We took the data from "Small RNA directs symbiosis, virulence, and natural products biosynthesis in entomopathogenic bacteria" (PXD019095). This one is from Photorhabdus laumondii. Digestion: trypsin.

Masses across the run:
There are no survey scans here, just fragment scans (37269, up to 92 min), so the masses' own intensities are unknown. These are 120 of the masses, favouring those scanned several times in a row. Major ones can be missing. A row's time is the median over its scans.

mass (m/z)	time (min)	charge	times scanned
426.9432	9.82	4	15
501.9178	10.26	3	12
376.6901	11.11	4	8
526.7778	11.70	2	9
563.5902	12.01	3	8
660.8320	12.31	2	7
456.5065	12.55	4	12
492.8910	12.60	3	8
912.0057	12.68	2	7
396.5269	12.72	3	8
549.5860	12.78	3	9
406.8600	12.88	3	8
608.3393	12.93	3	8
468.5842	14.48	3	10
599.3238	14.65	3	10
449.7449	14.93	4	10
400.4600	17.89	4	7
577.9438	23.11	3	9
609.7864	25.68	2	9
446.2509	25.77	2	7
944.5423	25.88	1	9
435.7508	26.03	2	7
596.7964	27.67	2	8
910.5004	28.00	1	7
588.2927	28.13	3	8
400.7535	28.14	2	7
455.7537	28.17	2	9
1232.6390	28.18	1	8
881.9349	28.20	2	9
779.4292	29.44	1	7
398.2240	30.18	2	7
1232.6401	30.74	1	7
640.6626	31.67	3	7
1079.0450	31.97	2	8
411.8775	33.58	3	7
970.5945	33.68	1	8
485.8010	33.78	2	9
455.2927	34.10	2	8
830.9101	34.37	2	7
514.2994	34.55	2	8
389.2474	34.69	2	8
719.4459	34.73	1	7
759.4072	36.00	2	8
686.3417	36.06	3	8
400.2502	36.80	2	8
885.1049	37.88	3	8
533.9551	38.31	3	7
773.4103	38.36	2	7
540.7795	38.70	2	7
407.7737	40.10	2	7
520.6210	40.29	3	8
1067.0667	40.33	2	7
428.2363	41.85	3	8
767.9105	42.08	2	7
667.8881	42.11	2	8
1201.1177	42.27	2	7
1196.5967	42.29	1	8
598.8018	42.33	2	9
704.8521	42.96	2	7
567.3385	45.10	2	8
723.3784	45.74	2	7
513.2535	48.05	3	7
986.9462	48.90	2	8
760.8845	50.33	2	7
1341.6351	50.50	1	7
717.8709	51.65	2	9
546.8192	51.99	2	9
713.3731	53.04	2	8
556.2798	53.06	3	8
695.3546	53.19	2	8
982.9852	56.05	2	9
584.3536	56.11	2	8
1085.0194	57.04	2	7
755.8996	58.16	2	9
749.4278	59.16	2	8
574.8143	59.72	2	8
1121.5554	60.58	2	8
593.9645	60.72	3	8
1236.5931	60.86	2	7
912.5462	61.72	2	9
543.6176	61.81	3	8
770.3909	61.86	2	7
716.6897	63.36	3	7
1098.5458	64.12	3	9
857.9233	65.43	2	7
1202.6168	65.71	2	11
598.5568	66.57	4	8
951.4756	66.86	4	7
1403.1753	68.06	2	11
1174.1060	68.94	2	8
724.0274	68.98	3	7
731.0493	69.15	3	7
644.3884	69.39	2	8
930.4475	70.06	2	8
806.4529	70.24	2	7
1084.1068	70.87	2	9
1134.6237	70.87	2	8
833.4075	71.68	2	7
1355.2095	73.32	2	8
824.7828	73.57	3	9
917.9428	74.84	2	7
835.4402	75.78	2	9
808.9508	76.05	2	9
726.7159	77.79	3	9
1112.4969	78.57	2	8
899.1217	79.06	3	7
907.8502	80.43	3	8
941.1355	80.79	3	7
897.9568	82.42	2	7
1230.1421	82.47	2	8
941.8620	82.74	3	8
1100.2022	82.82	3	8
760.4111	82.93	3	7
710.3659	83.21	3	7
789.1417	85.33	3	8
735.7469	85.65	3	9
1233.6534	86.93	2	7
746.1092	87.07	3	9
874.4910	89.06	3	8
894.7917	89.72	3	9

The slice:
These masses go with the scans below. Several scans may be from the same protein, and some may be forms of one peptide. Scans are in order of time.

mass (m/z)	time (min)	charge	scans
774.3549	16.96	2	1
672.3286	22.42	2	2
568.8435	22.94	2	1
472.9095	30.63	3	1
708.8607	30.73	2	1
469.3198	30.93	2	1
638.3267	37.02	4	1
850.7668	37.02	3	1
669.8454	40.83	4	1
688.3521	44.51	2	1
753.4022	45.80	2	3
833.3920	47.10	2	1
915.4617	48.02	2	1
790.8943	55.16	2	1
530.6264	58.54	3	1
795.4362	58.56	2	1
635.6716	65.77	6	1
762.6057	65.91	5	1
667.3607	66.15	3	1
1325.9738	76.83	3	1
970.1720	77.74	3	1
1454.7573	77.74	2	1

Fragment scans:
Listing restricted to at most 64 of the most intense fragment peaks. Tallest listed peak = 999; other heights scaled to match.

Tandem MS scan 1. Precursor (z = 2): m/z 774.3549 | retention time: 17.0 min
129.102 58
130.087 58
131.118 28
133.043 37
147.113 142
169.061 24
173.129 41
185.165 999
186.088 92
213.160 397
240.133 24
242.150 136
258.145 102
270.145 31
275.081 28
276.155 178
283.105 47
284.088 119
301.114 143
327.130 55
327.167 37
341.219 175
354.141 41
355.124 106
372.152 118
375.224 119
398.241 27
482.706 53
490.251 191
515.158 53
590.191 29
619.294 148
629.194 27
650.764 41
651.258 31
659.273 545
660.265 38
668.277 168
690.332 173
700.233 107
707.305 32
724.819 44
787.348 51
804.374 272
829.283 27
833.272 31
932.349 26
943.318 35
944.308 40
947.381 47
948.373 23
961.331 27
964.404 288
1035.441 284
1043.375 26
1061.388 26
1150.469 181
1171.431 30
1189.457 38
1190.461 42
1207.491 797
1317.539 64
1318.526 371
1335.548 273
Annotated peaks:
147.113  y1 +K
276.155  y2 +E
375.224  y3 +V
490.251  y4 +D
619.294  y5 +E
690.332  y6 +A
804.374  y7 +N
964.404  y8 +C(+57.02)
482.706  y8++
1035.441  y9 +A
1150.469  y10 +D
1207.491  y11 +G
1335.548  y12 +Q
668.277  y12++
724.819  y13++ +I
213.160  b2 +VI
341.219  b3 +Q
398.241  b4 +G
129.102  y1-H2O
130.087  y1-NH3
258.145  y2-H2O
787.348  y7-NH3
947.381  y8-NH3
1190.461  y11-NH3
1317.539  y12-H2O
1318.526  y12-NH3
659.273  y12-H2O++
185.165  a2
186.088  internal QG
242.150  internal IQ
275.081  internal C(+57.02)N
301.114  internal QGD
372.152  internal QGDA
133.043  Imm-C(cam)
948.373  y8-NH3 13C
Assignment: VIQGDAC(+57.02)NAEDVEK, near certain
Protein: NAD(P)H-binding protein (GPY51_01580, A0A6L9JMJ4)

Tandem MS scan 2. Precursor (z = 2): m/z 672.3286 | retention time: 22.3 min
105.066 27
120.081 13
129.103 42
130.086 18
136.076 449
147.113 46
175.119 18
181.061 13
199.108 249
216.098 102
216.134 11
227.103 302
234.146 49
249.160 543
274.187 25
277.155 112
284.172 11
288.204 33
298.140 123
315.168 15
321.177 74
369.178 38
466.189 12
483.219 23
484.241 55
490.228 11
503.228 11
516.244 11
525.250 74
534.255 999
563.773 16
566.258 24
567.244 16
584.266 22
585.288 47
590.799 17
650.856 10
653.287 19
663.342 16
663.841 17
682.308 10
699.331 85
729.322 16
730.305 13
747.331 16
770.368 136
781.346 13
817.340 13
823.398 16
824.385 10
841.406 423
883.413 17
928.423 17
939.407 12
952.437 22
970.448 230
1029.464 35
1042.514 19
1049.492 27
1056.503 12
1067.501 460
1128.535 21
Annotated peaks:
147.113  y1 +K
234.146  y2 +S
321.177  y3 +S
484.241  y4 +Y
585.288  y5 +T
699.331  y6 +N
770.368  y7 +A
841.406  y8 +A
970.448  y9 +E
1067.501  y10 +P
534.255  y10++
590.799  y11++ +L
277.155  b2 +YL
129.103  y1-H2O
130.086  y1-NH3
216.134  y2-H2O
682.308  y6-NH3
823.398  y8-H2O
824.385  y8-NH3
952.437  y9-H2O
1049.492  y10-H2O
525.250  y10-H2O++
249.160  a2
199.108  internal PE-CO
227.103  internal PE
298.140  internal PEA
369.178  internal PEAA
466.189  internal NTYS
483.219  internal PEAAN
584.266  internal PEAANT
136.076  Imm-Y
Assignment: YLPEAANTYSSK, near certain
Protein: DNA topoisomerase 1 (topA, A0A6L9JNB5)
Looks chimeric with: SQVTFQYNNDK, charge 2, m/z 672.32; its peaks: b2 216.098, b3 315.168, y4 490.228, y5 653.287, y6 781.346, y7 928.423, y8 1029.464, y9 1128.535

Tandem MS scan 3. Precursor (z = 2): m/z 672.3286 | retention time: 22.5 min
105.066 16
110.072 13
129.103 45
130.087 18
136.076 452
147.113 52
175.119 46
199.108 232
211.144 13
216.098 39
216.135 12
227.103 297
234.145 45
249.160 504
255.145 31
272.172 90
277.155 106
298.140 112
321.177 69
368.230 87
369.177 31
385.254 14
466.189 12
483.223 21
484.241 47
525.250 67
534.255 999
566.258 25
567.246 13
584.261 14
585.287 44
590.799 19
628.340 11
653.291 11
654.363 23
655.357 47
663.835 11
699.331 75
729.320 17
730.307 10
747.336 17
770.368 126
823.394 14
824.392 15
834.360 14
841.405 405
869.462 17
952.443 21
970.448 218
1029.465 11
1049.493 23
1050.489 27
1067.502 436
Same precursor as scan 2 and at about the same time. The peaks in common include scan 2's y5, y6, y7, y8, y9, y10, y10++ and y11++.
Annotated peaks:
147.113  y1 +K
234.145  y2 +S
321.177  y3 +S
484.241  y4 +Y
585.287  y5 +T
699.331  y6 +N
770.368  y7 +A
841.405  y8 +A
970.448  y9 +E
1067.502  y10 +P
534.255  y10++
590.799  y11++ +L
277.155  b2 +YL
129.103  y1-H2O
130.087  y1-NH3
216.135  y2-H2O
823.394  y8-H2O
952.443  y9-H2O
1049.493  y10-H2O
525.250  y10-H2O++
249.160  a2
199.108  internal PE-CO
211.144  internal LP
216.098  internal NT
227.103  internal PE
298.140  internal PEA
369.177  internal PEAA
466.189  internal NTYS
483.223  internal PEAAN
584.261  internal PEAANT
136.076  Imm-Y
824.392  y8-H2O 13C
1050.489  y10-H2O 13C
Assignment: YLPEAANTYSSK, near certain
Protein: DNA topoisomerase 1 (topA, A0A6L9JNB5)

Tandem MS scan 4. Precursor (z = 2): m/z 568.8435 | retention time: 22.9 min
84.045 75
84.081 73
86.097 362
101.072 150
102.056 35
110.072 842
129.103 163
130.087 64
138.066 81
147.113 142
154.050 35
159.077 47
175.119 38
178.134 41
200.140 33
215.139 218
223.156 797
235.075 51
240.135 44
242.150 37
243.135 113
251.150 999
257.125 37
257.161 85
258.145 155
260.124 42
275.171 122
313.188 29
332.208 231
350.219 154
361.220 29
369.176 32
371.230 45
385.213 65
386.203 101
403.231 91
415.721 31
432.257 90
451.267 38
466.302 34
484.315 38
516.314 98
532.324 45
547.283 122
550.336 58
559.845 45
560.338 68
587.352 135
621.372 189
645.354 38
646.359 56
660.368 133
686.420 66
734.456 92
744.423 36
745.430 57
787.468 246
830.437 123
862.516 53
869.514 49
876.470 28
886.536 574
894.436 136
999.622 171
Annotated peaks:
147.113  y1 +K
275.171  y2 +Q
403.231  y3 +Q
516.314  y4 +L
587.352  y5 +A
686.420  y6 +V
787.468  y7 +T
886.536  y8 +V
999.622  y9 +L
251.150  b2 +HL
350.219  b3 +V
451.267  b4 +T
550.336  b5 +V
621.372  b6 +A
734.456  b7 +L
862.516  b8 +Q
129.103  y1-H2O
130.087  y1-NH3
257.161  y2-H2O
258.145  y2-NH3
385.213  y3-H2O
386.203  y3-NH3
869.514  y8-NH3
332.208  b3-H2O
532.324  b5-H2O
223.156  a2
242.150  internal LQ
257.125  internal QQ
313.188  internal ALQ
371.230  internal VTVA
84.045  Imm-Q-NH3
84.081  Imm-K-NH3
86.097  Imm-L/I
101.072  Imm-Q
110.072  Imm-H
Assignment: HLVTVALQQK, near certain
Protein: NAD(P)H-binding protein (GPY51_01580, A0A6L9JMJ4)
Looks chimeric with: LESM(+15.99)LDASVR, charge 2, m/z 568.78; its peaks: y1 175.119, b2 243.135, y3 361.220, y4 432.257, y5 547.283, y6 660.368, y8 894.436

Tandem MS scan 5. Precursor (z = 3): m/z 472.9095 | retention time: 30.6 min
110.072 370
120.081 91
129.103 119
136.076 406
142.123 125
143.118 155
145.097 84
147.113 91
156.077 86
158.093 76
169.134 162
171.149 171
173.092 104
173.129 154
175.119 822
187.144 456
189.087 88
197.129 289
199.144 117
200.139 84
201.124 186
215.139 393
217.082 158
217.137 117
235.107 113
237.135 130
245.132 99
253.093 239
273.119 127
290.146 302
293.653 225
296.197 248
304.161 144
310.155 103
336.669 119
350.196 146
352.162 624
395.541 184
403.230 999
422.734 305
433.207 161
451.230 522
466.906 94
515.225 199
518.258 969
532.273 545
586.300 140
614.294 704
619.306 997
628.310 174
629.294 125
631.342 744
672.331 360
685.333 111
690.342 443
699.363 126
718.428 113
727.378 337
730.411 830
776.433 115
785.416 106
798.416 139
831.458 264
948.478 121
Annotated peaks:
175.119  y1 +R
290.146  y2 +D
403.230  y3 +L
518.258  y4 +D
619.306  y5 +T
310.155  y5++
690.342  y6 +A
352.162  b3 +VDH
451.230  b4 +V
614.294  b5 +Y
727.378  b6 +L
798.416  b7 +A
158.093  y1-NH3
273.119  y2-NH3
672.331  y6-H2O
336.669  y6-H2O++
785.416  y7-H2O
948.478  y8-H2O
586.300  a5
466.906  prec-H2O+++
145.097  internal AT-CO
173.092  internal AT
189.087  internal TD-CO
217.082  internal TD
237.135  internal HV
253.093  internal DH
515.225  internal DHVY
110.072  Imm-H
136.076  Imm-Y
Assignment: VDHVYLATDLDR, near certain
Protein: DNA topoisomerase 1 (topA, A0A6L9JNB5)
Looks chimeric with: LTVVVEER, charge 2, m/z 472.77; its peaks: b2 215.139, y2 304.161, y3 433.207, y4 532.273, y5 631.342, y6 730.411, y7 831.458

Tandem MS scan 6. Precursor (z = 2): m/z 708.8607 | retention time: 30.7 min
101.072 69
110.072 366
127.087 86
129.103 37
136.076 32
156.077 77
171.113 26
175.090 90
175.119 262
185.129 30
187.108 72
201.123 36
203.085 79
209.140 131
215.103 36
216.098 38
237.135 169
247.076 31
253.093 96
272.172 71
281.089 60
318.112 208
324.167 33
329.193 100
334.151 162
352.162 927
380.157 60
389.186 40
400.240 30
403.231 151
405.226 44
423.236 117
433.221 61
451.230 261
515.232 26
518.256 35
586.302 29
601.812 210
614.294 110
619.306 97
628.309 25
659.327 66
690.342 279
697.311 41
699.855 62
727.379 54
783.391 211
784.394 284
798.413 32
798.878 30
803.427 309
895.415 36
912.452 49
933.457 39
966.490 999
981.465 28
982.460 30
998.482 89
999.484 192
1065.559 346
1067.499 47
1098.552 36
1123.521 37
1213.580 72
Same neutral mass as scan 5, at another charge and at about the same time. Shared peaks include that scan's b5, b6, b7, y1, y3, y4, y5 and y6.
Annotated peaks:
175.119  y1 +R
403.231  y3 +LD
518.256  y4 +D
619.306  y5 +T
690.342  y6 +A
803.427  y7 +L
966.490  y8 +Y
1065.559  y9 +V
601.812  y10++ +H
659.327  y11++ +D
215.103  b2 +VD
352.162  b3 +H
451.230  b4 +V
614.294  b5 +Y
727.379  b6 +L
798.413  b7 +A
334.151  b3-H2O
433.221  b4-H2O
187.108  a2
324.167  a3
423.236  a4
586.302  a5
699.855  prec-H2O++
185.129  internal LA
209.140  internal HV-CO
237.135  internal HV
253.093  internal DH
515.232  internal DHVY
110.072  Imm-H
136.076  Imm-Y
Assignment: VDHVYLATDLDR, near certain
Protein: DNA topoisomerase 1 (topA, A0A6L9JNB5)
Looks chimeric with: AAQTGHMPTIDLGASTNVSNSQNHAPGR, charge 4, m/z 708.84; its peaks: y3 329.193, b7 697.311, b9 895.415, y10 1067.499, b11 1123.521

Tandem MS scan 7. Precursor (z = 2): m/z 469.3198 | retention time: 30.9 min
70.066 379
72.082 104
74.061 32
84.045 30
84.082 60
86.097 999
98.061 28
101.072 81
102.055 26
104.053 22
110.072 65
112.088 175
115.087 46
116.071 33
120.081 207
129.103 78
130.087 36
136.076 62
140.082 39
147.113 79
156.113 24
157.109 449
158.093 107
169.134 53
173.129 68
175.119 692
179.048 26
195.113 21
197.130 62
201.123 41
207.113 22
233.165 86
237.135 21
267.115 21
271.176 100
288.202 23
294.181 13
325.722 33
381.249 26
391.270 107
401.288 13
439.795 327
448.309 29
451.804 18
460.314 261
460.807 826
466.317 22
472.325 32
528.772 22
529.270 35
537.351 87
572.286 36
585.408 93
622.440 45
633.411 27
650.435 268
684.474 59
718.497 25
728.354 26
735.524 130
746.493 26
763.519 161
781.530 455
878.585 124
Annotated peaks:
175.119  y1 +R
288.202  y2 +I
401.288  y3 +L
472.325  y4 +A
585.408  y5 +I
684.474  y6 +V
781.530  y7 +P
391.270  y7++
466.317  b4
537.351  b5 +A
650.435  b6 +L
325.722  b6++
763.519  b7 +I
157.109  y1-H2O
158.093  y1-NH3
271.176  y2-NH3
237.135  b2-NH3
633.411  b6-NH3
746.493  b7-NH3
622.440  a6
735.524  a7
460.314  prec-H2O++
460.807  prec-NH3++
169.134  internal PV-CO
197.130  internal PV
381.249  internal PVIA
70.066  Imm-P
72.082  Imm-V
86.097  Imm-L/I
112.088  Imm-R-NH3
Assignment: RPVIALIR, near certain
Protein: NAD(P)H-binding protein (GPY51_01580, A0A6L9JMJ4)

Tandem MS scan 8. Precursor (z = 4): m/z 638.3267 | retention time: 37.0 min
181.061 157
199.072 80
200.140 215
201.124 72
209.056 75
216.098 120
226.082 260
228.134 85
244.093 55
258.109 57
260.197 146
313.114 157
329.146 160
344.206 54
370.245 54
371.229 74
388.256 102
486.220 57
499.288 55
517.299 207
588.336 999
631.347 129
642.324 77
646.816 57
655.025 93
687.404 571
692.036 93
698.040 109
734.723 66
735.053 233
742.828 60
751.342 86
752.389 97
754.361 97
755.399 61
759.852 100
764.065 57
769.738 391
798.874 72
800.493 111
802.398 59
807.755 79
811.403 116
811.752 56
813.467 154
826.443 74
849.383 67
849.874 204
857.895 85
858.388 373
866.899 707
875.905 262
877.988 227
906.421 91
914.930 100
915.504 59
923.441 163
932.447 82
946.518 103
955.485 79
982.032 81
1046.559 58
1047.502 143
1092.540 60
Annotated peaks:
260.197  y2 +LK
388.256  y3 +Q
517.299  y4 +E
588.336  y5 +A
687.404  y6 +V
344.206  y6++
800.493  y7 +I
813.467  y15++
877.988  y16++ +E
946.518  y17++ +H
631.347  y17+++
982.032  y18++ +A
655.025  y18+++
1046.559  y19++ +E
698.040  y19+++
769.738  y21+++ +SQ
807.755  y22+++ +N
244.093  b2 +EN
875.905  b16++
932.447  b17++ +I
370.245  y3-H2O
371.229  y3-NH3
499.288  y4-H2O
226.082  b2-H2O
313.114  b3-H2O
759.852  b14-H2O++
866.899  b16-H2O++
923.441  b17-H2O++
216.098  a2
258.109  internal QE
329.146  internal QEA
486.220  internal PSSVD
Assignment: ENSQEAHEAIRPSSVDIVAEQLK, near certain
Protein: DNA topoisomerase 1 (topA, A0A6L9JNB5)

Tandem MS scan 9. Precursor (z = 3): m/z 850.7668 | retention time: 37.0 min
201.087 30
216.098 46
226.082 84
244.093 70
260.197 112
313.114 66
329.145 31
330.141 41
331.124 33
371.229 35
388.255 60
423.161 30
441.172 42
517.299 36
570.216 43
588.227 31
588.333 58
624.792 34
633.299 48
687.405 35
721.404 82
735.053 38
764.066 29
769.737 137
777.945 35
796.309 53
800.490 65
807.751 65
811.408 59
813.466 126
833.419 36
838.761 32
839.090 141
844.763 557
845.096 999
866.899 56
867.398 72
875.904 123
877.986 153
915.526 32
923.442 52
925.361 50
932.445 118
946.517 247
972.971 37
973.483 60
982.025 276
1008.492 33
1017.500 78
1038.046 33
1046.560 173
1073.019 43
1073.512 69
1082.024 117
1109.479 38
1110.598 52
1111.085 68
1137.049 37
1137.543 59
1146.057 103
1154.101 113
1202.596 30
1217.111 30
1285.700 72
Same neutral mass as scan 8, at another charge and at about the same time. The peaks in common include that scan's y7, y15++, y16++, y17++, y18++, y19++, y21+++ and y22+++.
Annotated peaks:
260.197  y2 +LK
388.255  y3 +Q
517.299  y4 +E
588.333  y5 +A
687.405  y6 +V
800.490  y7 +I
1285.700  y12
721.404  y13++ +R
777.945  y14++ +I
813.466  y15++ +A
877.986  y16++ +E
946.517  y17++ +H
982.025  y18++ +A
1046.560  y19++ +E
1154.101  y21++ +SQ
769.737  y21+++
807.751  y22+++ +N
244.093  b2 +EN
331.124  b3 +S
588.227  b5 +QE
925.361  b8 +AHE
1109.479  b10 +AI
633.299  b11++ +R
875.904  b16++
932.445  b17++ +I
1017.500  b19++ +VA
1082.024  b20++ +E
1146.057  b21++ +Q
1202.596  b22++ +L
371.229  y3-NH3
1038.046  y19-NH3++
226.082  b2-H2O
313.114  b3-H2O
441.172  b4-H2O
570.216  b5-H2O
624.792  b11-NH3++
866.899  b16-H2O++
867.398  b16-NH3++
923.442  b17-H2O++
972.971  b18-H2O++
1008.492  b19-H2O++
1073.019  b20-H2O++
1073.512  b20-NH3++
1137.049  b21-H2O++
1137.543  b21-NH3++
216.098  a2
844.763  prec-H2O+++
845.096  prec-NH3+++
201.087  internal EA
329.145  internal QEA
330.141  internal NSQ
973.483  b18-H2O++ 13C
Assignment: ENSQEAHEAIRPSSVDIVAEQLK, near certain
Protein: DNA topoisomerase 1 (topA, A0A6L9JNB5)

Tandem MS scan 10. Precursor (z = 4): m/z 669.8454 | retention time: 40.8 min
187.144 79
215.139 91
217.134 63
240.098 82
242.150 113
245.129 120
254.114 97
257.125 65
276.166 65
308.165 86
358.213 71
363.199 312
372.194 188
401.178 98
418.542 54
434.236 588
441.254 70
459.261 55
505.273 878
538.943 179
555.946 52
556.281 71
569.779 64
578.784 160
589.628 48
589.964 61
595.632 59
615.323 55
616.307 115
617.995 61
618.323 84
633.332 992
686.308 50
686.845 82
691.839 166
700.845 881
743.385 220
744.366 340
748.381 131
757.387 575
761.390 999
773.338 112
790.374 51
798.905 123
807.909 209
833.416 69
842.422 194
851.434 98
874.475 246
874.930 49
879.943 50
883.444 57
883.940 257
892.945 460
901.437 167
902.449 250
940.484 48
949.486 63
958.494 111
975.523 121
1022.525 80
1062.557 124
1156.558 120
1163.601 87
Annotated peaks:
276.166  y2 +TR
363.199  y3 +S
434.236  y4 +A
505.273  y5 +A
633.332  y6 +Q
761.390  y7 +Q
874.475  y8 +L
975.523  y9 +T
1062.557  y10 +S
1163.601  y11 +T
401.178  b3 +EDR
686.308  b6 +PTS
773.338  b7 +S
901.437  b8 +K
1156.558  b11 +PSA
578.784  b11++
418.542  b12+++ +P
700.845  b13++ +F
757.387  b14++ +I
807.909  b15++ +T
538.943  b15+++
851.434  b16++ +S
958.494  b18++ +TL
1022.525  b19++ +Q
748.381  b21+++ +QA
615.323  y6-H2O
616.307  y6-NH3
308.165  y6-H2O++
743.385  y7-H2O
744.366  y7-NH3
372.194  y7-H2O++
569.779  b11-H2O++
691.839  b13-H2O++
798.905  b15-H2O++
842.422  b16-H2O++
892.945  b17-H2O++
949.486  b18-H2O++
187.144  internal IT-CO
215.139  internal IT
217.134  internal PF-CO
242.150  internal LQ
245.129  internal PF
257.125  internal QQ
358.213  internal PFI
459.261  internal PFIT
Assignment: EDRPTSSKPSAPFITSTLQQAASTR, near certain
Protein: DNA topoisomerase 1 (topA, A0A6L9JNB5)

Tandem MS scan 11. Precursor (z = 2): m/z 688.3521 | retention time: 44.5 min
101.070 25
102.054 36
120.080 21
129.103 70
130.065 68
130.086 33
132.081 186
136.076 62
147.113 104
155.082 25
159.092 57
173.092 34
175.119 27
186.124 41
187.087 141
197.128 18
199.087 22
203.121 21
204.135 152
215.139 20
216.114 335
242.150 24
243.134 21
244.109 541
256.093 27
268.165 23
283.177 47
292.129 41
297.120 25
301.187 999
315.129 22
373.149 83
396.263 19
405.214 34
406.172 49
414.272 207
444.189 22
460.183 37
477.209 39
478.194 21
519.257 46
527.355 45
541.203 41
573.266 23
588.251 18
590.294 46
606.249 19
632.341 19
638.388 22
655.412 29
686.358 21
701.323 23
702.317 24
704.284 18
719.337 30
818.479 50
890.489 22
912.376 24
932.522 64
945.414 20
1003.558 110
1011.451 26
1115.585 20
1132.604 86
Annotated peaks:
147.113  y1 +K
204.135  y2 +G
301.187  y3 +P
414.272  y4 +L
527.355  y5 +I
655.412  y6 +Q
818.479  y7 +Y
932.522  y8 +N
1003.558  y9 +A
1132.604  y10 +E
244.109  b2 +GW
373.149  b3 +E
444.189  b4 +A
129.103  y1-H2O
130.086  y1-NH3
186.124  y2-H2O
283.177  y3-H2O
396.263  y4-H2O
638.388  y6-NH3
1115.585  y10-NH3
541.203  b5-NH3
945.414  b8-NH3
216.114  a2
155.082  internal PG
242.150  internal QI
268.165  internal LPG
292.129  internal YQ
297.120  internal EAN-H2O
315.129  internal EAN
405.214  internal YQI
406.172  internal NYQ
477.209  internal ANYQ
478.194  internal EANY
519.257  internal NYQI
101.070  Imm-Q
102.054  Imm-E
136.076  Imm-Y
159.092  Imm-W
Assignment: GWEANYQILPGK, near certain
Protein: DNA topoisomerase 1 (topA, A0A6L9JNB5)

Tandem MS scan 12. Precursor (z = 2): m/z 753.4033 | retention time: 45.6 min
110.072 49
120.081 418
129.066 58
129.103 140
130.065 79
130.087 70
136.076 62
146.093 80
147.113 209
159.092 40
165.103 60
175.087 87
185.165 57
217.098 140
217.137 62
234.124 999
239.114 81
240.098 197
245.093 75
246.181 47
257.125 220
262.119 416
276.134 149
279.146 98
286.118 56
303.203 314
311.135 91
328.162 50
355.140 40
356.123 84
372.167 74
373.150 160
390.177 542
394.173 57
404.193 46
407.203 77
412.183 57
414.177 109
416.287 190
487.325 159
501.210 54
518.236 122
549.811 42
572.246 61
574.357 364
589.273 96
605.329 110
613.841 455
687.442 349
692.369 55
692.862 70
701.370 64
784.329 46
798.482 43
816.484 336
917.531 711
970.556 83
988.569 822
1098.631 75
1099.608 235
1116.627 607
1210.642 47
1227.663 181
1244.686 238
Annotated peaks:
147.113  y1 +K
246.181  y2 +V
303.203  y3 +G
416.287  y4 +L
487.325  y5 +A
574.357  y6 +S
687.442  y7 +L
816.484  y8 +E
917.531  y9 +T
988.569  y10 +A
1116.627  y11 +Q
1244.686  y12 +Q
262.119  b2 +NF
390.177  b3 +Q
518.236  b4 +Q
589.273  b5 +A
129.103  y1-H2O
130.087  y1-NH3
970.556  y10-H2O
1099.608  y11-NH3
549.811  y11-H2O++
1227.663  y12-NH3
613.841  y12-H2O++
245.093  b2-NH3
372.167  b3-H2O
373.150  b3-NH3
501.210  b4-NH3
572.246  b5-NH3
234.124  a2
257.125  internal QQ
276.134  internal FQ
328.162  internal QQA
404.193  internal FQQ
120.081  Imm-F
Assignment: NFQQATELSALGVK, near certain
Protein: NAD(P)H-binding protein (GPY51_01580, A0A6L9JMJ4)

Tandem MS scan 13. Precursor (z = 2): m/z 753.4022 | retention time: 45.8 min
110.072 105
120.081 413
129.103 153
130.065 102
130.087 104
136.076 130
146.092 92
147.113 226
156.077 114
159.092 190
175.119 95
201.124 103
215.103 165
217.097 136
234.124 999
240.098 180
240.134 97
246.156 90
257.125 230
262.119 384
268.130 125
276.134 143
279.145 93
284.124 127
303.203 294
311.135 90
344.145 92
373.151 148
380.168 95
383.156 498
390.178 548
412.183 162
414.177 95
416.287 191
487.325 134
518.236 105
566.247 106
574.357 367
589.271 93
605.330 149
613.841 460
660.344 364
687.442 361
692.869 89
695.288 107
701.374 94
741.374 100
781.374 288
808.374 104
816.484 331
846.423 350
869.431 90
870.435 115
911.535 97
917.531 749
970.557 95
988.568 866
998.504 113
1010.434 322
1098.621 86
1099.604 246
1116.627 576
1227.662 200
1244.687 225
Same precursor as scan 12 and at about the same time. The peaks in common include scan 12's y5, y6, y7, y8, y9, y10, y11 and y12.
Annotated peaks:
147.113  y1 +K
303.203  y3 +GV
416.287  y4 +L
487.325  y5 +A
574.357  y6 +S
687.442  y7 +L
816.484  y8 +E
917.531  y9 +T
988.568  y10 +A
1116.627  y11 +Q
1244.687  y12 +Q
262.119  b2 +NF
390.178  b3 +Q
518.236  b4 +Q
589.271  b5 +A
129.103  y1-H2O
130.087  y1-NH3
970.557  y10-H2O
1098.621  y11-H2O
1099.604  y11-NH3
1227.662  y12-NH3
613.841  y12-H2O++
373.151  b3-NH3
234.124  a2
201.124  internal LS
257.125  internal QQ
276.134  internal FQ
120.081  Imm-F
Assignment: NFQQATELSALGVK, near certain
Protein: NAD(P)H-binding protein (GPY51_01580, A0A6L9JMJ4)

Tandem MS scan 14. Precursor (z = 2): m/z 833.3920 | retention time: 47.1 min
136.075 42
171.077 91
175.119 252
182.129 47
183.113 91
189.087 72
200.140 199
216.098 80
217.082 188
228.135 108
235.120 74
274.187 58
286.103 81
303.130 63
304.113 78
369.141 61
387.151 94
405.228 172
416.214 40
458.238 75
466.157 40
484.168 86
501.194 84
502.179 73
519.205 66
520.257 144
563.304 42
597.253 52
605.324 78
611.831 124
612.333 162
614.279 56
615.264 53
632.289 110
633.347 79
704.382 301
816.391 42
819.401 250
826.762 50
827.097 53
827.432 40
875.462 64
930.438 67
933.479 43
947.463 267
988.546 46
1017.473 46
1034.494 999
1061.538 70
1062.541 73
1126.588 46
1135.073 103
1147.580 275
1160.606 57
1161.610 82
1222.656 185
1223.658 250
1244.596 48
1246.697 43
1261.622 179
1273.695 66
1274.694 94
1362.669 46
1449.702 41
Annotated peaks:
175.119  y1 +R
274.187  y2 +V
405.228  y3 +M
520.257  y4 +D
704.382  y6 +AL
819.401  y7 +D
947.463  y8 +Q
1034.494  y9 +S
1147.580  y10 +L
1261.622  y11 +N
1362.669  y12 +T
1449.702  y13 +S
217.082  b2 +TD
304.113  b3 +S
519.205  b5 +TN
632.289  b6 +L
930.438  y8-NH3
1017.473  y9-NH3
1244.596  y11-NH3
286.103  b3-H2O
387.151  b4-H2O
501.194  b5-H2O
502.179  b5-NH3
614.279  b6-H2O
615.264  b6-NH3
189.087  a2
200.140  internal NL-CO
216.098  internal TN
228.135  internal NL
303.130  internal STN
416.214  internal STNL
Assignment: TDSTNLSQDALDMVR, near certain
Protein: DNA topoisomerase 1 (topA, A0A6L9JNB5)

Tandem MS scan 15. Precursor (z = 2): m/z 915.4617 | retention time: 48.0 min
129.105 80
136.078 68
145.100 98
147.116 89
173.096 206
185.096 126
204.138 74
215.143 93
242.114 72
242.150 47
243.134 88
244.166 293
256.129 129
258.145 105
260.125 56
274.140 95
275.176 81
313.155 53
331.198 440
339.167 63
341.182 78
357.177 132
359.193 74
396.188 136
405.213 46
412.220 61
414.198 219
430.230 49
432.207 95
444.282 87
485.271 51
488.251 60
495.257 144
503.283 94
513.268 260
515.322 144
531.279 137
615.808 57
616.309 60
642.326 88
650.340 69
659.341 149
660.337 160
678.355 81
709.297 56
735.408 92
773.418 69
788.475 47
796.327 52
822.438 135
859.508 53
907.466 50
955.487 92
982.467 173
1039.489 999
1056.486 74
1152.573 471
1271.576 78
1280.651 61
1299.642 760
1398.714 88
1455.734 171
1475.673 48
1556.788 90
Annotated peaks:
147.116  y1 +K
244.166  y2 +P
331.198  y3 +S
444.282  y4 +L
515.322  y5 +A
735.408  y7 +GY
822.438  y8 +S
982.467  y9 +C(+57.02)
1039.489  y10 +G
1299.642  y12 +FL
1398.714  y13 +V
1455.734  y14 +G
1556.788  y15 +T
173.096  b2 +TA
274.140  b3 +T
432.207  b5 +TG
531.279  b6 +V
678.355  b7 +F
129.105  y1-H2O
256.129  b3-H2O
357.177  b4-H2O
414.198  b5-H2O
513.268  b6-H2O
660.337  b7-H2O
773.418  b8-H2O
145.100  a2
503.283  a6
185.096  internal SP
242.114  internal TTG-H2O
258.145  internal TGV
260.125  internal TTG
359.193  internal TTGV
405.213  internal TGVF
136.078  Imm-Y
Assignment: TATTGVFLGC(+57.02)SGYALSPK, near certain
Protein: DNA topoisomerase 1 (topA, A0A6L9JNB5)

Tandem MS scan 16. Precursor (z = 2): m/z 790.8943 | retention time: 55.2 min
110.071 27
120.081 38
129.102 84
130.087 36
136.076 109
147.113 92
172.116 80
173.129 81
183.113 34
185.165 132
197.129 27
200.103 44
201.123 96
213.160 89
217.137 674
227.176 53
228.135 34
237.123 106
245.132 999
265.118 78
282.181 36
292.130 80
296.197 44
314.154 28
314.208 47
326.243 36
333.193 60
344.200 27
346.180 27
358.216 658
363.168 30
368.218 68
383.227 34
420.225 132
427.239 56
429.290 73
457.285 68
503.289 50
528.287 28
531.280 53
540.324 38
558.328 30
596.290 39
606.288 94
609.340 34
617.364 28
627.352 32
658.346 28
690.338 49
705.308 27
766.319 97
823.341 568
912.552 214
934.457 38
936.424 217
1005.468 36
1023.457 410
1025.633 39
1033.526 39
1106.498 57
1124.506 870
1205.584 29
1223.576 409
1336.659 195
Annotated peaks:
147.113  y1 +K
333.193  y2 +W
420.225  y3 +S
606.288  y5 +GE
766.319  y6 +C(+57.02)
823.341  y7 +G
936.424  y8 +I
1023.457  y9 +S
1124.506  y10 +T
1223.576  y11 +V
1336.659  y12 +L
245.132  b2 +ML
358.216  b3 +L
457.285  b4 +V
558.328  b5 +T
129.102  y1-H2O
130.087  y1-NH3
1106.498  y10-H2O
540.324  b5-H2O
627.352  b6-H2O
217.137  a2
429.290  a4
173.129  internal VT-CO
183.113  internal VT-H2O
185.165  internal LV-CO
201.123  internal VT
213.160  internal LV
227.176  internal LL
296.197  internal LVT-H2O
314.208  internal LVT
326.243  internal LLV
Assignment: MLLVTSIGC(+57.02)GESWK, near certain
Protein: NAD(P)H-binding protein (GPY51_01580, A0A6L9JMJ4)

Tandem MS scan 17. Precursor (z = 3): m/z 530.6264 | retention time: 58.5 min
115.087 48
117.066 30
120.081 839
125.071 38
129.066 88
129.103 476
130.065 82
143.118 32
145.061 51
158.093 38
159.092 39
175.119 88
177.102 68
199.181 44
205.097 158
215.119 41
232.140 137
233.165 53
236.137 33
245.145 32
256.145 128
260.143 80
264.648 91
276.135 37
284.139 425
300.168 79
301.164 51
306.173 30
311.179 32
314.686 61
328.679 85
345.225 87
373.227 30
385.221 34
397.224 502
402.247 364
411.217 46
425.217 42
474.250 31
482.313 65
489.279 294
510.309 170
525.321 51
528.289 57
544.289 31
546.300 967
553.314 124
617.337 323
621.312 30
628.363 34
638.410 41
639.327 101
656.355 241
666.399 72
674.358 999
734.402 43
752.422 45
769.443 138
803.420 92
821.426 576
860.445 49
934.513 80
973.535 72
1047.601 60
Annotated peaks:
175.119  y1 +R
232.140  y2 +G
345.225  y3 +I
402.247  y4 +G
489.279  y5 +S
245.145  y5++
546.300  y6 +G
617.337  y7 +A
674.358  y8 +G
821.426  y9 +F
411.217  y9++
934.513  y10 +I
1047.601  y11 +L
260.143  b2 +MK
656.355  b5 +PWL
769.443  b6 +I
973.535  b8 +FG
158.093  y1-NH3
236.137  y5-H2O++
528.289  y6-H2O
264.648  y6-H2O++
300.168  y7-H2O++
803.420  y9-H2O
639.327  b5-NH3
752.422  b6-NH3
628.363  a5
117.066  internal GS-CO
129.066  internal GA
145.061  internal GS
177.102  internal FG-CO
205.097  internal FG
256.145  internal PW-CO
276.135  internal FGA
284.139  internal PW
397.224  internal PWL
510.309  internal PWLI
525.321  internal KPWL
120.081  Imm-F
159.092  Imm-W
Assignment: MKPWLIFGAGSGIGR, near certain
Protein: NAD(P)H-binding protein (GPY51_01580, A0A6L9JMJ4)

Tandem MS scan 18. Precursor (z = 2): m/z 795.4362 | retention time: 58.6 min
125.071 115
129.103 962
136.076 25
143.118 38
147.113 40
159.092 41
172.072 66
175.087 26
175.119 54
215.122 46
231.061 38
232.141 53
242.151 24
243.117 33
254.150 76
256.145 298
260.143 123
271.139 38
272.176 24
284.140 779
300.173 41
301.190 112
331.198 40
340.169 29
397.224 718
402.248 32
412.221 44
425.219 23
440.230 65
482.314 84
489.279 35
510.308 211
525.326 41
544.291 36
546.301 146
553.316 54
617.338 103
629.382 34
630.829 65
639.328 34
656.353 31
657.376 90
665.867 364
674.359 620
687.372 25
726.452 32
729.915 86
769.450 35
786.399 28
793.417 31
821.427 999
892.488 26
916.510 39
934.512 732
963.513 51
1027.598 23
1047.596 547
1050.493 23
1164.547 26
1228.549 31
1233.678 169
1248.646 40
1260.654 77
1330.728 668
The same neutral mass as scan 17, at another charge and at about the same time. Recurring here: scan 17's y4, y5, y6, y7, y8, y9, y10 and y11.
Annotated peaks:
175.119  y1 +R
232.141  y2 +G
402.248  y4 +GI
489.279  y5 +S
546.301  y6 +G
617.338  y7 +A
674.359  y8 +G
821.427  y9 +F
934.512  y10 +I
1047.596  y11 +L
1233.678  y12 +W
1330.728  y13 +P
665.867  y13++
729.915  y14++ +K
260.143  b2 +MK
656.353  b5 +PWL
769.450  b6 +I
916.510  b7 +F
243.117  b2-NH3
340.169  b3-NH3
639.328  b5-NH3
256.145  internal PW-CO
272.176  internal WL-CO
284.140  internal PW
300.173  internal WL
397.224  internal PWL
510.308  internal PWLI
525.326  internal KPWL
657.376  internal PWLIF
159.092  Imm-W
Assignment: MKPWLIFGAGSGIGR, near certain
Protein: NAD(P)H-binding protein (GPY51_01580, A0A6L9JMJ4)

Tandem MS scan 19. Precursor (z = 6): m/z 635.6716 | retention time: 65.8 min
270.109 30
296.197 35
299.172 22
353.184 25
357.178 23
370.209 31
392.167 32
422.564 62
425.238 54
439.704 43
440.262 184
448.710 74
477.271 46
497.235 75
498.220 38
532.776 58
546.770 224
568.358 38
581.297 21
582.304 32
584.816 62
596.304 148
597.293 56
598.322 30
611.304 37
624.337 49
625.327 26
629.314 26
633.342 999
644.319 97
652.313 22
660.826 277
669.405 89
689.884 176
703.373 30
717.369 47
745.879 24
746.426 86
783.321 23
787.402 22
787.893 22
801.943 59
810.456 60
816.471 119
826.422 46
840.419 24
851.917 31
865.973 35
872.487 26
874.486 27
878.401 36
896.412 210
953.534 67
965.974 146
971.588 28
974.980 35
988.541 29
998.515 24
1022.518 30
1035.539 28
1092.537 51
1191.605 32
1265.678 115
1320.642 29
Annotated peaks:
440.262  y4
568.358  y5 +K
669.405  y6 +T
816.471  y7 +F
953.534  y8 +H
477.271  y8++
584.816  y10++ +SQ
1265.678  y11 +P
633.342  y11++
422.564  y11+++
689.884  y12++ +I
746.426  y13++ +L
810.456  y14++ +Q
874.486  y15++ +Q
988.541  y17++ +DL
783.321  b7
392.167  b7++
896.412  b8 +L
448.710  b8++
497.235  b9++ +P
1092.537  b10 +V
546.770  b10++
1191.605  b11 +V
596.304  b11++
1320.642  b12 +E
660.826  b12++
717.369  b13++ +I
745.879  b14++ +G
974.980  b18++
998.515  b27+++
624.337  y11-H2O++
801.943  y14-NH3++
865.973  y15-NH3++
878.401  b8-H2O
439.704  b8-H2O++
652.313  b12-NH3++
787.402  b15-H2O++
787.893  b15-NH3++
851.917  b16-H2O++
965.974  b18-H2O++
1022.518  b19-H2O++
296.197  internal PVV
357.178  internal DLQ
370.209  internal LQQ
425.238  internal PVVE
Assignment: KGDEDHTLPVVEIGTELDLQQLIPSQHFTKPPAR, near certain
Protein: DNA topoisomerase 1 (topA, A0A6L9JNB5)

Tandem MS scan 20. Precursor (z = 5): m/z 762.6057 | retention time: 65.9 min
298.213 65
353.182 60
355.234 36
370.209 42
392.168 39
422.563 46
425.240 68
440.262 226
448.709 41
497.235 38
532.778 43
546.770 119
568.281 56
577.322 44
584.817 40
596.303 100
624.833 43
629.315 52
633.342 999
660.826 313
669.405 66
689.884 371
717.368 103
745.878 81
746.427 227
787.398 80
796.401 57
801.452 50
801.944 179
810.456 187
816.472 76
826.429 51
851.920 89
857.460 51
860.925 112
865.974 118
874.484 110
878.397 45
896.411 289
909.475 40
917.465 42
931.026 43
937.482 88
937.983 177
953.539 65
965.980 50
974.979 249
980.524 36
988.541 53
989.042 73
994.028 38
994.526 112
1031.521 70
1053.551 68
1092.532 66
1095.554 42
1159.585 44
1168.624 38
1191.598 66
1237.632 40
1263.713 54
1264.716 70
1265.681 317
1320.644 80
The same neutral mass as scan 19, at another charge and at about the same time. Recurring here: scan 19's y11, y11++, y11+++, y12++, y13++, y14++, y15++ and y17++.
Annotated peaks:
440.262  y4
669.405  y6 +TK
816.472  y7 +F
953.539  y8 +H
1168.624  y10 +SQ
584.817  y10++
1265.681  y11 +P
633.342  y11++
422.563  y11+++
689.884  y12++ +I
746.427  y13++ +L
810.456  y14++ +Q
874.484  y15++ +Q
931.026  y16++ +L
988.541  y17++ +D
392.168  b7++
896.411  b8 +L
448.709  b8++
497.235  b9++ +P
1092.532  b10 +V
546.770  b10++
1191.598  b11 +V
596.303  b11++
1320.644  b12 +E
660.826  b12++
717.368  b13++ +I
745.878  b14++ +G
796.401  b15++ +T
860.925  b16++ +E
917.465  b17++ +L
974.979  b18++ +D
1031.521  b19++ +L
1095.554  b20++ +Q
1159.585  b21++ +Q
624.833  y11-NH3++
801.452  y14-H2O++
801.944  y14-NH3++
865.974  y15-NH3++
878.397  b8-H2O
787.398  b15-H2O++
851.920  b16-H2O++
965.980  b18-H2O++
355.234  internal QLI
370.209  internal LQQ
425.240  internal PVVE
989.042  y17++ 13C
Assignment: KGDEDHTLPVVEIGTELDLQQLIPSQHFTKPPAR, near certain
Protein: DNA topoisomerase 1 (topA, A0A6L9JNB5)

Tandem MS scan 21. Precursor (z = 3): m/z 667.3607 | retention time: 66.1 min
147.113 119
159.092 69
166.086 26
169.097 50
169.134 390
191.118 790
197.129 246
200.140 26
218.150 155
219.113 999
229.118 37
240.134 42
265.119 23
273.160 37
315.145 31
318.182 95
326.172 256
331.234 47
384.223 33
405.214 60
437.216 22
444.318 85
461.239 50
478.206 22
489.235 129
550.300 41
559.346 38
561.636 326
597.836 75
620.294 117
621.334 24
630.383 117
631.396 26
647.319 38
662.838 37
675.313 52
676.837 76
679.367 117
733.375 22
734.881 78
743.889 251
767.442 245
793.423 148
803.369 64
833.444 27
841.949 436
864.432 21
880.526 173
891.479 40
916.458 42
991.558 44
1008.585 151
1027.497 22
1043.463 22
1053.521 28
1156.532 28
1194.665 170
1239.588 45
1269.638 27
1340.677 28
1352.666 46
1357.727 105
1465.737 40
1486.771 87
Annotated peaks:
147.113  y1 +K
218.150  y2 +A
331.234  y3 +L
444.318  y4 +L
559.346  y5 +D
630.383  y6 +A
767.442  y7 +H
384.223  y7++
880.526  y8 +L
1008.585  y9 +Q
1194.665  y10 +W
597.836  y10++
1357.727  y11 +Y
679.367  y11++
1486.771  y12 +E
743.889  y12++
793.423  y13++ +V
841.949  y14++ +P
561.636  y14+++
891.479  y15++ +V
219.113  b2 +AF
318.182  b3 +V
200.140  y2-H2O
991.558  y9-NH3
734.881  y12-H2O++
833.444  y14-NH3++
676.837  b11-H2O++
191.118  a2
169.134  internal VP-CO
197.129  internal VP
229.118  internal VE
315.145  internal WQ
326.172  internal PVE
437.216  internal LHAD
478.206  internal YWQ
489.235  internal PVEY
675.313  internal PVEYW
803.369  internal PVEYWQ
159.092  Imm-W
631.396  y6 13C
Assignment: AFVPVEYWQLHADLLAK, near certain
Protein: DNA topoisomerase 1 (topA, A0A6L9JNB5)

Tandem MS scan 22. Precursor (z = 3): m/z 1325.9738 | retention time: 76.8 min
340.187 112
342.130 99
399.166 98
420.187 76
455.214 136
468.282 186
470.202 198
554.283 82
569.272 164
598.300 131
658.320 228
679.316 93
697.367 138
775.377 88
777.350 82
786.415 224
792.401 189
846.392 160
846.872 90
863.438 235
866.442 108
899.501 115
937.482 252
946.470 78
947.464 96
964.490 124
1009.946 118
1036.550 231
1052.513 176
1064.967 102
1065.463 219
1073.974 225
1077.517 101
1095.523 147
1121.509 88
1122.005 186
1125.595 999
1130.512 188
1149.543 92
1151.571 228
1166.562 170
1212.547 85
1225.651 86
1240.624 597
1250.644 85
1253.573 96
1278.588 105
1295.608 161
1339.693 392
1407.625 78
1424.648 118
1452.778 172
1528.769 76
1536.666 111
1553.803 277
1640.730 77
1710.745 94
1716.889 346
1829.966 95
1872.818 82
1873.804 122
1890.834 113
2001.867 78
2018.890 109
Annotated peaks:
658.320  y6
786.415  y7 +K
899.501  y8 +L
1125.595  y10 +PE
1240.624  y11 +D
1339.693  y12 +V
1452.778  y13 +L
1716.889  y15 +YT
1829.966  y16 +I
679.316  b6
792.401  b7 +L
863.438  b8 +A
964.490  b9 +T
1095.523  b10 +M
1166.562  b11 +A
1295.608  b12 +E
1424.648  b13 +E
777.350  b14++ +E
1640.730  b15 +S
1890.834  b17 +SY
2018.890  b18 +Q
1009.946  b18++
1073.974  b19++ +Q
1130.512  b20++ +I
775.377  b7-NH3
946.470  b9-H2O
947.464  b9-NH3
1077.517  b10-H2O
1149.543  b11-NH3
1278.588  b12-NH3
1407.625  b13-NH3
1536.666  b14-NH3
1710.745  b16-NH3
1872.818  b17-H2O
1873.804  b17-NH3
2001.867  b18-NH3
1064.967  b19-H2O++
1065.463  b19-NH3++
1121.509  b20-H2O++
1122.005  b20-NH3++
1253.573  b22-H2O++
340.187  internal PEL
342.130  internal DPE
399.166  internal PDW
420.187  internal YQQ
455.214  internal DPEL
468.282  internal PELK
470.202  internal PDWA
569.272  internal PDWAV
Assignment: QDVAHQLATMAEEESSYQQIYTLVDPELKPDWAVA, near certain
Protein: NAD(P)H-binding protein (GPY51_01580, A0A6L9JMJ4)

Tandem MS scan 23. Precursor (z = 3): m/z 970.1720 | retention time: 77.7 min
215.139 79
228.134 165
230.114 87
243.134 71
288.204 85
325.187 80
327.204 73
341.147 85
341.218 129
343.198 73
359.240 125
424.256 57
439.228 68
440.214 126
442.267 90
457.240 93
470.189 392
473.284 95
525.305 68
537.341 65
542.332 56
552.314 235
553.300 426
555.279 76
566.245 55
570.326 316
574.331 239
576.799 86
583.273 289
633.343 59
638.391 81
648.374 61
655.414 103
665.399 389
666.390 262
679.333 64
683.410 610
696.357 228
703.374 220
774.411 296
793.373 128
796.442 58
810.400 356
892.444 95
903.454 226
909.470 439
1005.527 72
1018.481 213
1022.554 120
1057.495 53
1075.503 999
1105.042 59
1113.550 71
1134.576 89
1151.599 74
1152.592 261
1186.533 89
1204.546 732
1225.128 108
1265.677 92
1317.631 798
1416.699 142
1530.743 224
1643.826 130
Annotated peaks:
288.204  y2 +LR
359.240  y3 +A
473.284  y4 +N
574.331  y5 +T
703.374  y6 +E
774.411  y7 +A
903.454  y8 +E
1018.481  y9 +D
1075.503  y10 +G
1204.546  y11 +E
1317.631  y12 +L
1416.699  y13 +V
1530.743  y14 +N
1643.826  y15 +L
1113.550  y20++
230.114  b2 +QT
343.198  b3 +I
457.240  b4 +N
570.326  b5 +L
683.410  b6 +I
1152.592  b10
1265.677  b11 +I
1057.495  y10-H2O
1186.533  y11-H2O
1105.042  y20-NH3++
325.187  b3-H2O
439.228  b4-H2O
440.214  b4-NH3
552.314  b5-H2O
553.300  b5-NH3
665.399  b6-H2O
1134.576  b10-H2O
542.332  a5
655.414  a6
215.139  internal TI
228.134  internal IN
243.134  internal EI
327.204  internal LNV
341.147  internal PEN
341.218  internal INL
442.267  internal TINL
470.189  internal PENE
583.273  internal PENEI
696.357  internal PENEIL
Assignment: QTINLIPENEILNVLEGDEAETNALR, near certain
Protein: DNA topoisomerase 1 (topA, A0A6L9JNB5)

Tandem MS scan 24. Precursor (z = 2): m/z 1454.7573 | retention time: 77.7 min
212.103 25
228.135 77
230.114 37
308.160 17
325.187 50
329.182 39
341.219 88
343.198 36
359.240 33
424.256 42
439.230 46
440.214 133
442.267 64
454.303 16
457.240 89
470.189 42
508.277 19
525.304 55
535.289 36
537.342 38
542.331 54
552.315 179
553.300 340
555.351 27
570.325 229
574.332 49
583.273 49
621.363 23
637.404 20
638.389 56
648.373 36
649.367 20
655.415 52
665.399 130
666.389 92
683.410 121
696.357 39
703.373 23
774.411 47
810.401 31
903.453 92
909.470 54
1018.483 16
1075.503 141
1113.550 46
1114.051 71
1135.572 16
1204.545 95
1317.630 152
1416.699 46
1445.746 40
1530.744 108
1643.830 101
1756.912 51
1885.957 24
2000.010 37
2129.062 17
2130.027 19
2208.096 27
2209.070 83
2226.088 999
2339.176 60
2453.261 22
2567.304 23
The same neutral mass as scan 23, at another charge and at about the same time. Recurring here: that scan's y9, y10, y11, y12, y13, y14, y15 and y20++.
Annotated peaks:
359.240  y3 +ALR
574.332  y5 +TN
703.373  y6 +E
774.411  y7 +A
903.453  y8 +E
1018.483  y9 +D
1075.503  y10 +G
1204.545  y11 +E
1317.630  y12 +L
1416.699  y13 +V
1530.744  y14 +N
1643.830  y15 +L
1756.912  y16 +I
1885.957  y17 +E
2000.010  y18 +N
2226.088  y20 +PE
1113.550  y20++
2339.176  y21 +I
230.114  b2 +QT
343.198  b3 +I
457.240  b4 +N
570.325  b5 +L
683.410  b6 +I
2208.096  y20-H2O
2209.070  y20-NH3
212.103  b2-H2O
325.187  b3-H2O
439.230  b4-H2O
440.214  b4-NH3
552.315  b5-H2O
553.300  b5-NH3
665.399  b6-H2O
666.389  b6-NH3
1135.572  b10-NH3
542.331  a5
655.415  a6
1445.746  prec-H2O++
228.135  internal IN
329.182  internal TIN
341.219  internal INL
442.267  internal TINL
454.303  internal INLI
470.189  internal PENE
583.273  internal PENEI
696.357  internal PENEIL
1114.051  y20++ 13C
Assignment: QTINLIPENEILNVLEGDEAETNALR, near certain
Protein: DNA topoisomerase 1 (topA, A0A6L9JNB5)

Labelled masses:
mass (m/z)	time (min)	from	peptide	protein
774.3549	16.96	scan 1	VIQGDAC(+57.02)NAEDVEK	NAD(P)H-binding protein (A0A6L9JMJ4)
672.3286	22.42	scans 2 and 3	YLPEAANTYSSK	topA
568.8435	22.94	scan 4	HLVTVALQQK	NAD(P)H-binding protein (A0A6L9JMJ4)
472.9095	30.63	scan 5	VDHVYLATDLDR	topA
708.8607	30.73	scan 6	VDHVYLATDLDR	topA
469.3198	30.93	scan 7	RPVIALIR	NAD(P)H-binding protein (A0A6L9JMJ4)
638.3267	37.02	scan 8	ENSQEAHEAIRPSSVDIVAEQLK	topA
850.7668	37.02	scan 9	ENSQEAHEAIRPSSVDIVAEQLK	topA
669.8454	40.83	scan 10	EDRPTSSKPSAPFITSTLQQAASTR	topA
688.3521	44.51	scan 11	GWEANYQILPGK	topA
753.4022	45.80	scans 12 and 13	NFQQATELSALGVK	NAD(P)H-binding protein (A0A6L9JMJ4)
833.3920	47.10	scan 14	TDSTNLSQDALDMVR	topA
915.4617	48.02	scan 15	TATTGVFLGC(+57.02)SGYALSPK	topA
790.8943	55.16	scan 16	MLLVTSIGC(+57.02)GESWK	NAD(P)H-binding protein (A0A6L9JMJ4)
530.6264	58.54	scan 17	MKPWLIFGAGSGIGR	NAD(P)H-binding protein (A0A6L9JMJ4)
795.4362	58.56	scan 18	MKPWLIFGAGSGIGR	NAD(P)H-binding protein (A0A6L9JMJ4)
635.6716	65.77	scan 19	KGDEDHTLPVVEIGTELDLQQLIPSQHFTKPPAR	topA
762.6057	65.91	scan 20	KGDEDHTLPVVEIGTELDLQQLIPSQHFTKPPAR	topA
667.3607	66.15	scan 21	AFVPVEYWQLHADLLAK	topA
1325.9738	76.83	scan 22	QDVAHQLATMAEEESSYQQIYTLVDPELKPDWAVA	NAD(P)H-binding protein (A0A6L9JMJ4)
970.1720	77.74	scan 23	QTINLIPENEILNVLEGDEAETNALR	topA
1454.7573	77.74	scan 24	QTINLIPENEILNVLEGDEAETNALR	topA

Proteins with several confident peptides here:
- Scans 1, 4, 7, 12, 13, 16, 17, 18 and 22: 7 peptides of NAD(P)H-binding protein (GPY51_01580, A0A6L9JMJ4). These scans cover residues 1-61, 101-114 and 176-210 of its 210 residues.
- Scans 2, 3, 5, 6, 8, 9, 10, 11, 14, 15, 19, 20, 21, 23 and 24: 10 peptides of DNA topoisomerase 1 (topA, A0A6L9JNB5). These scans cover residues 78-89, 103-114, 213-229, 272-296, 322-336, 347-381, 443-476, 610-627 and 632-657 of its 866 residues.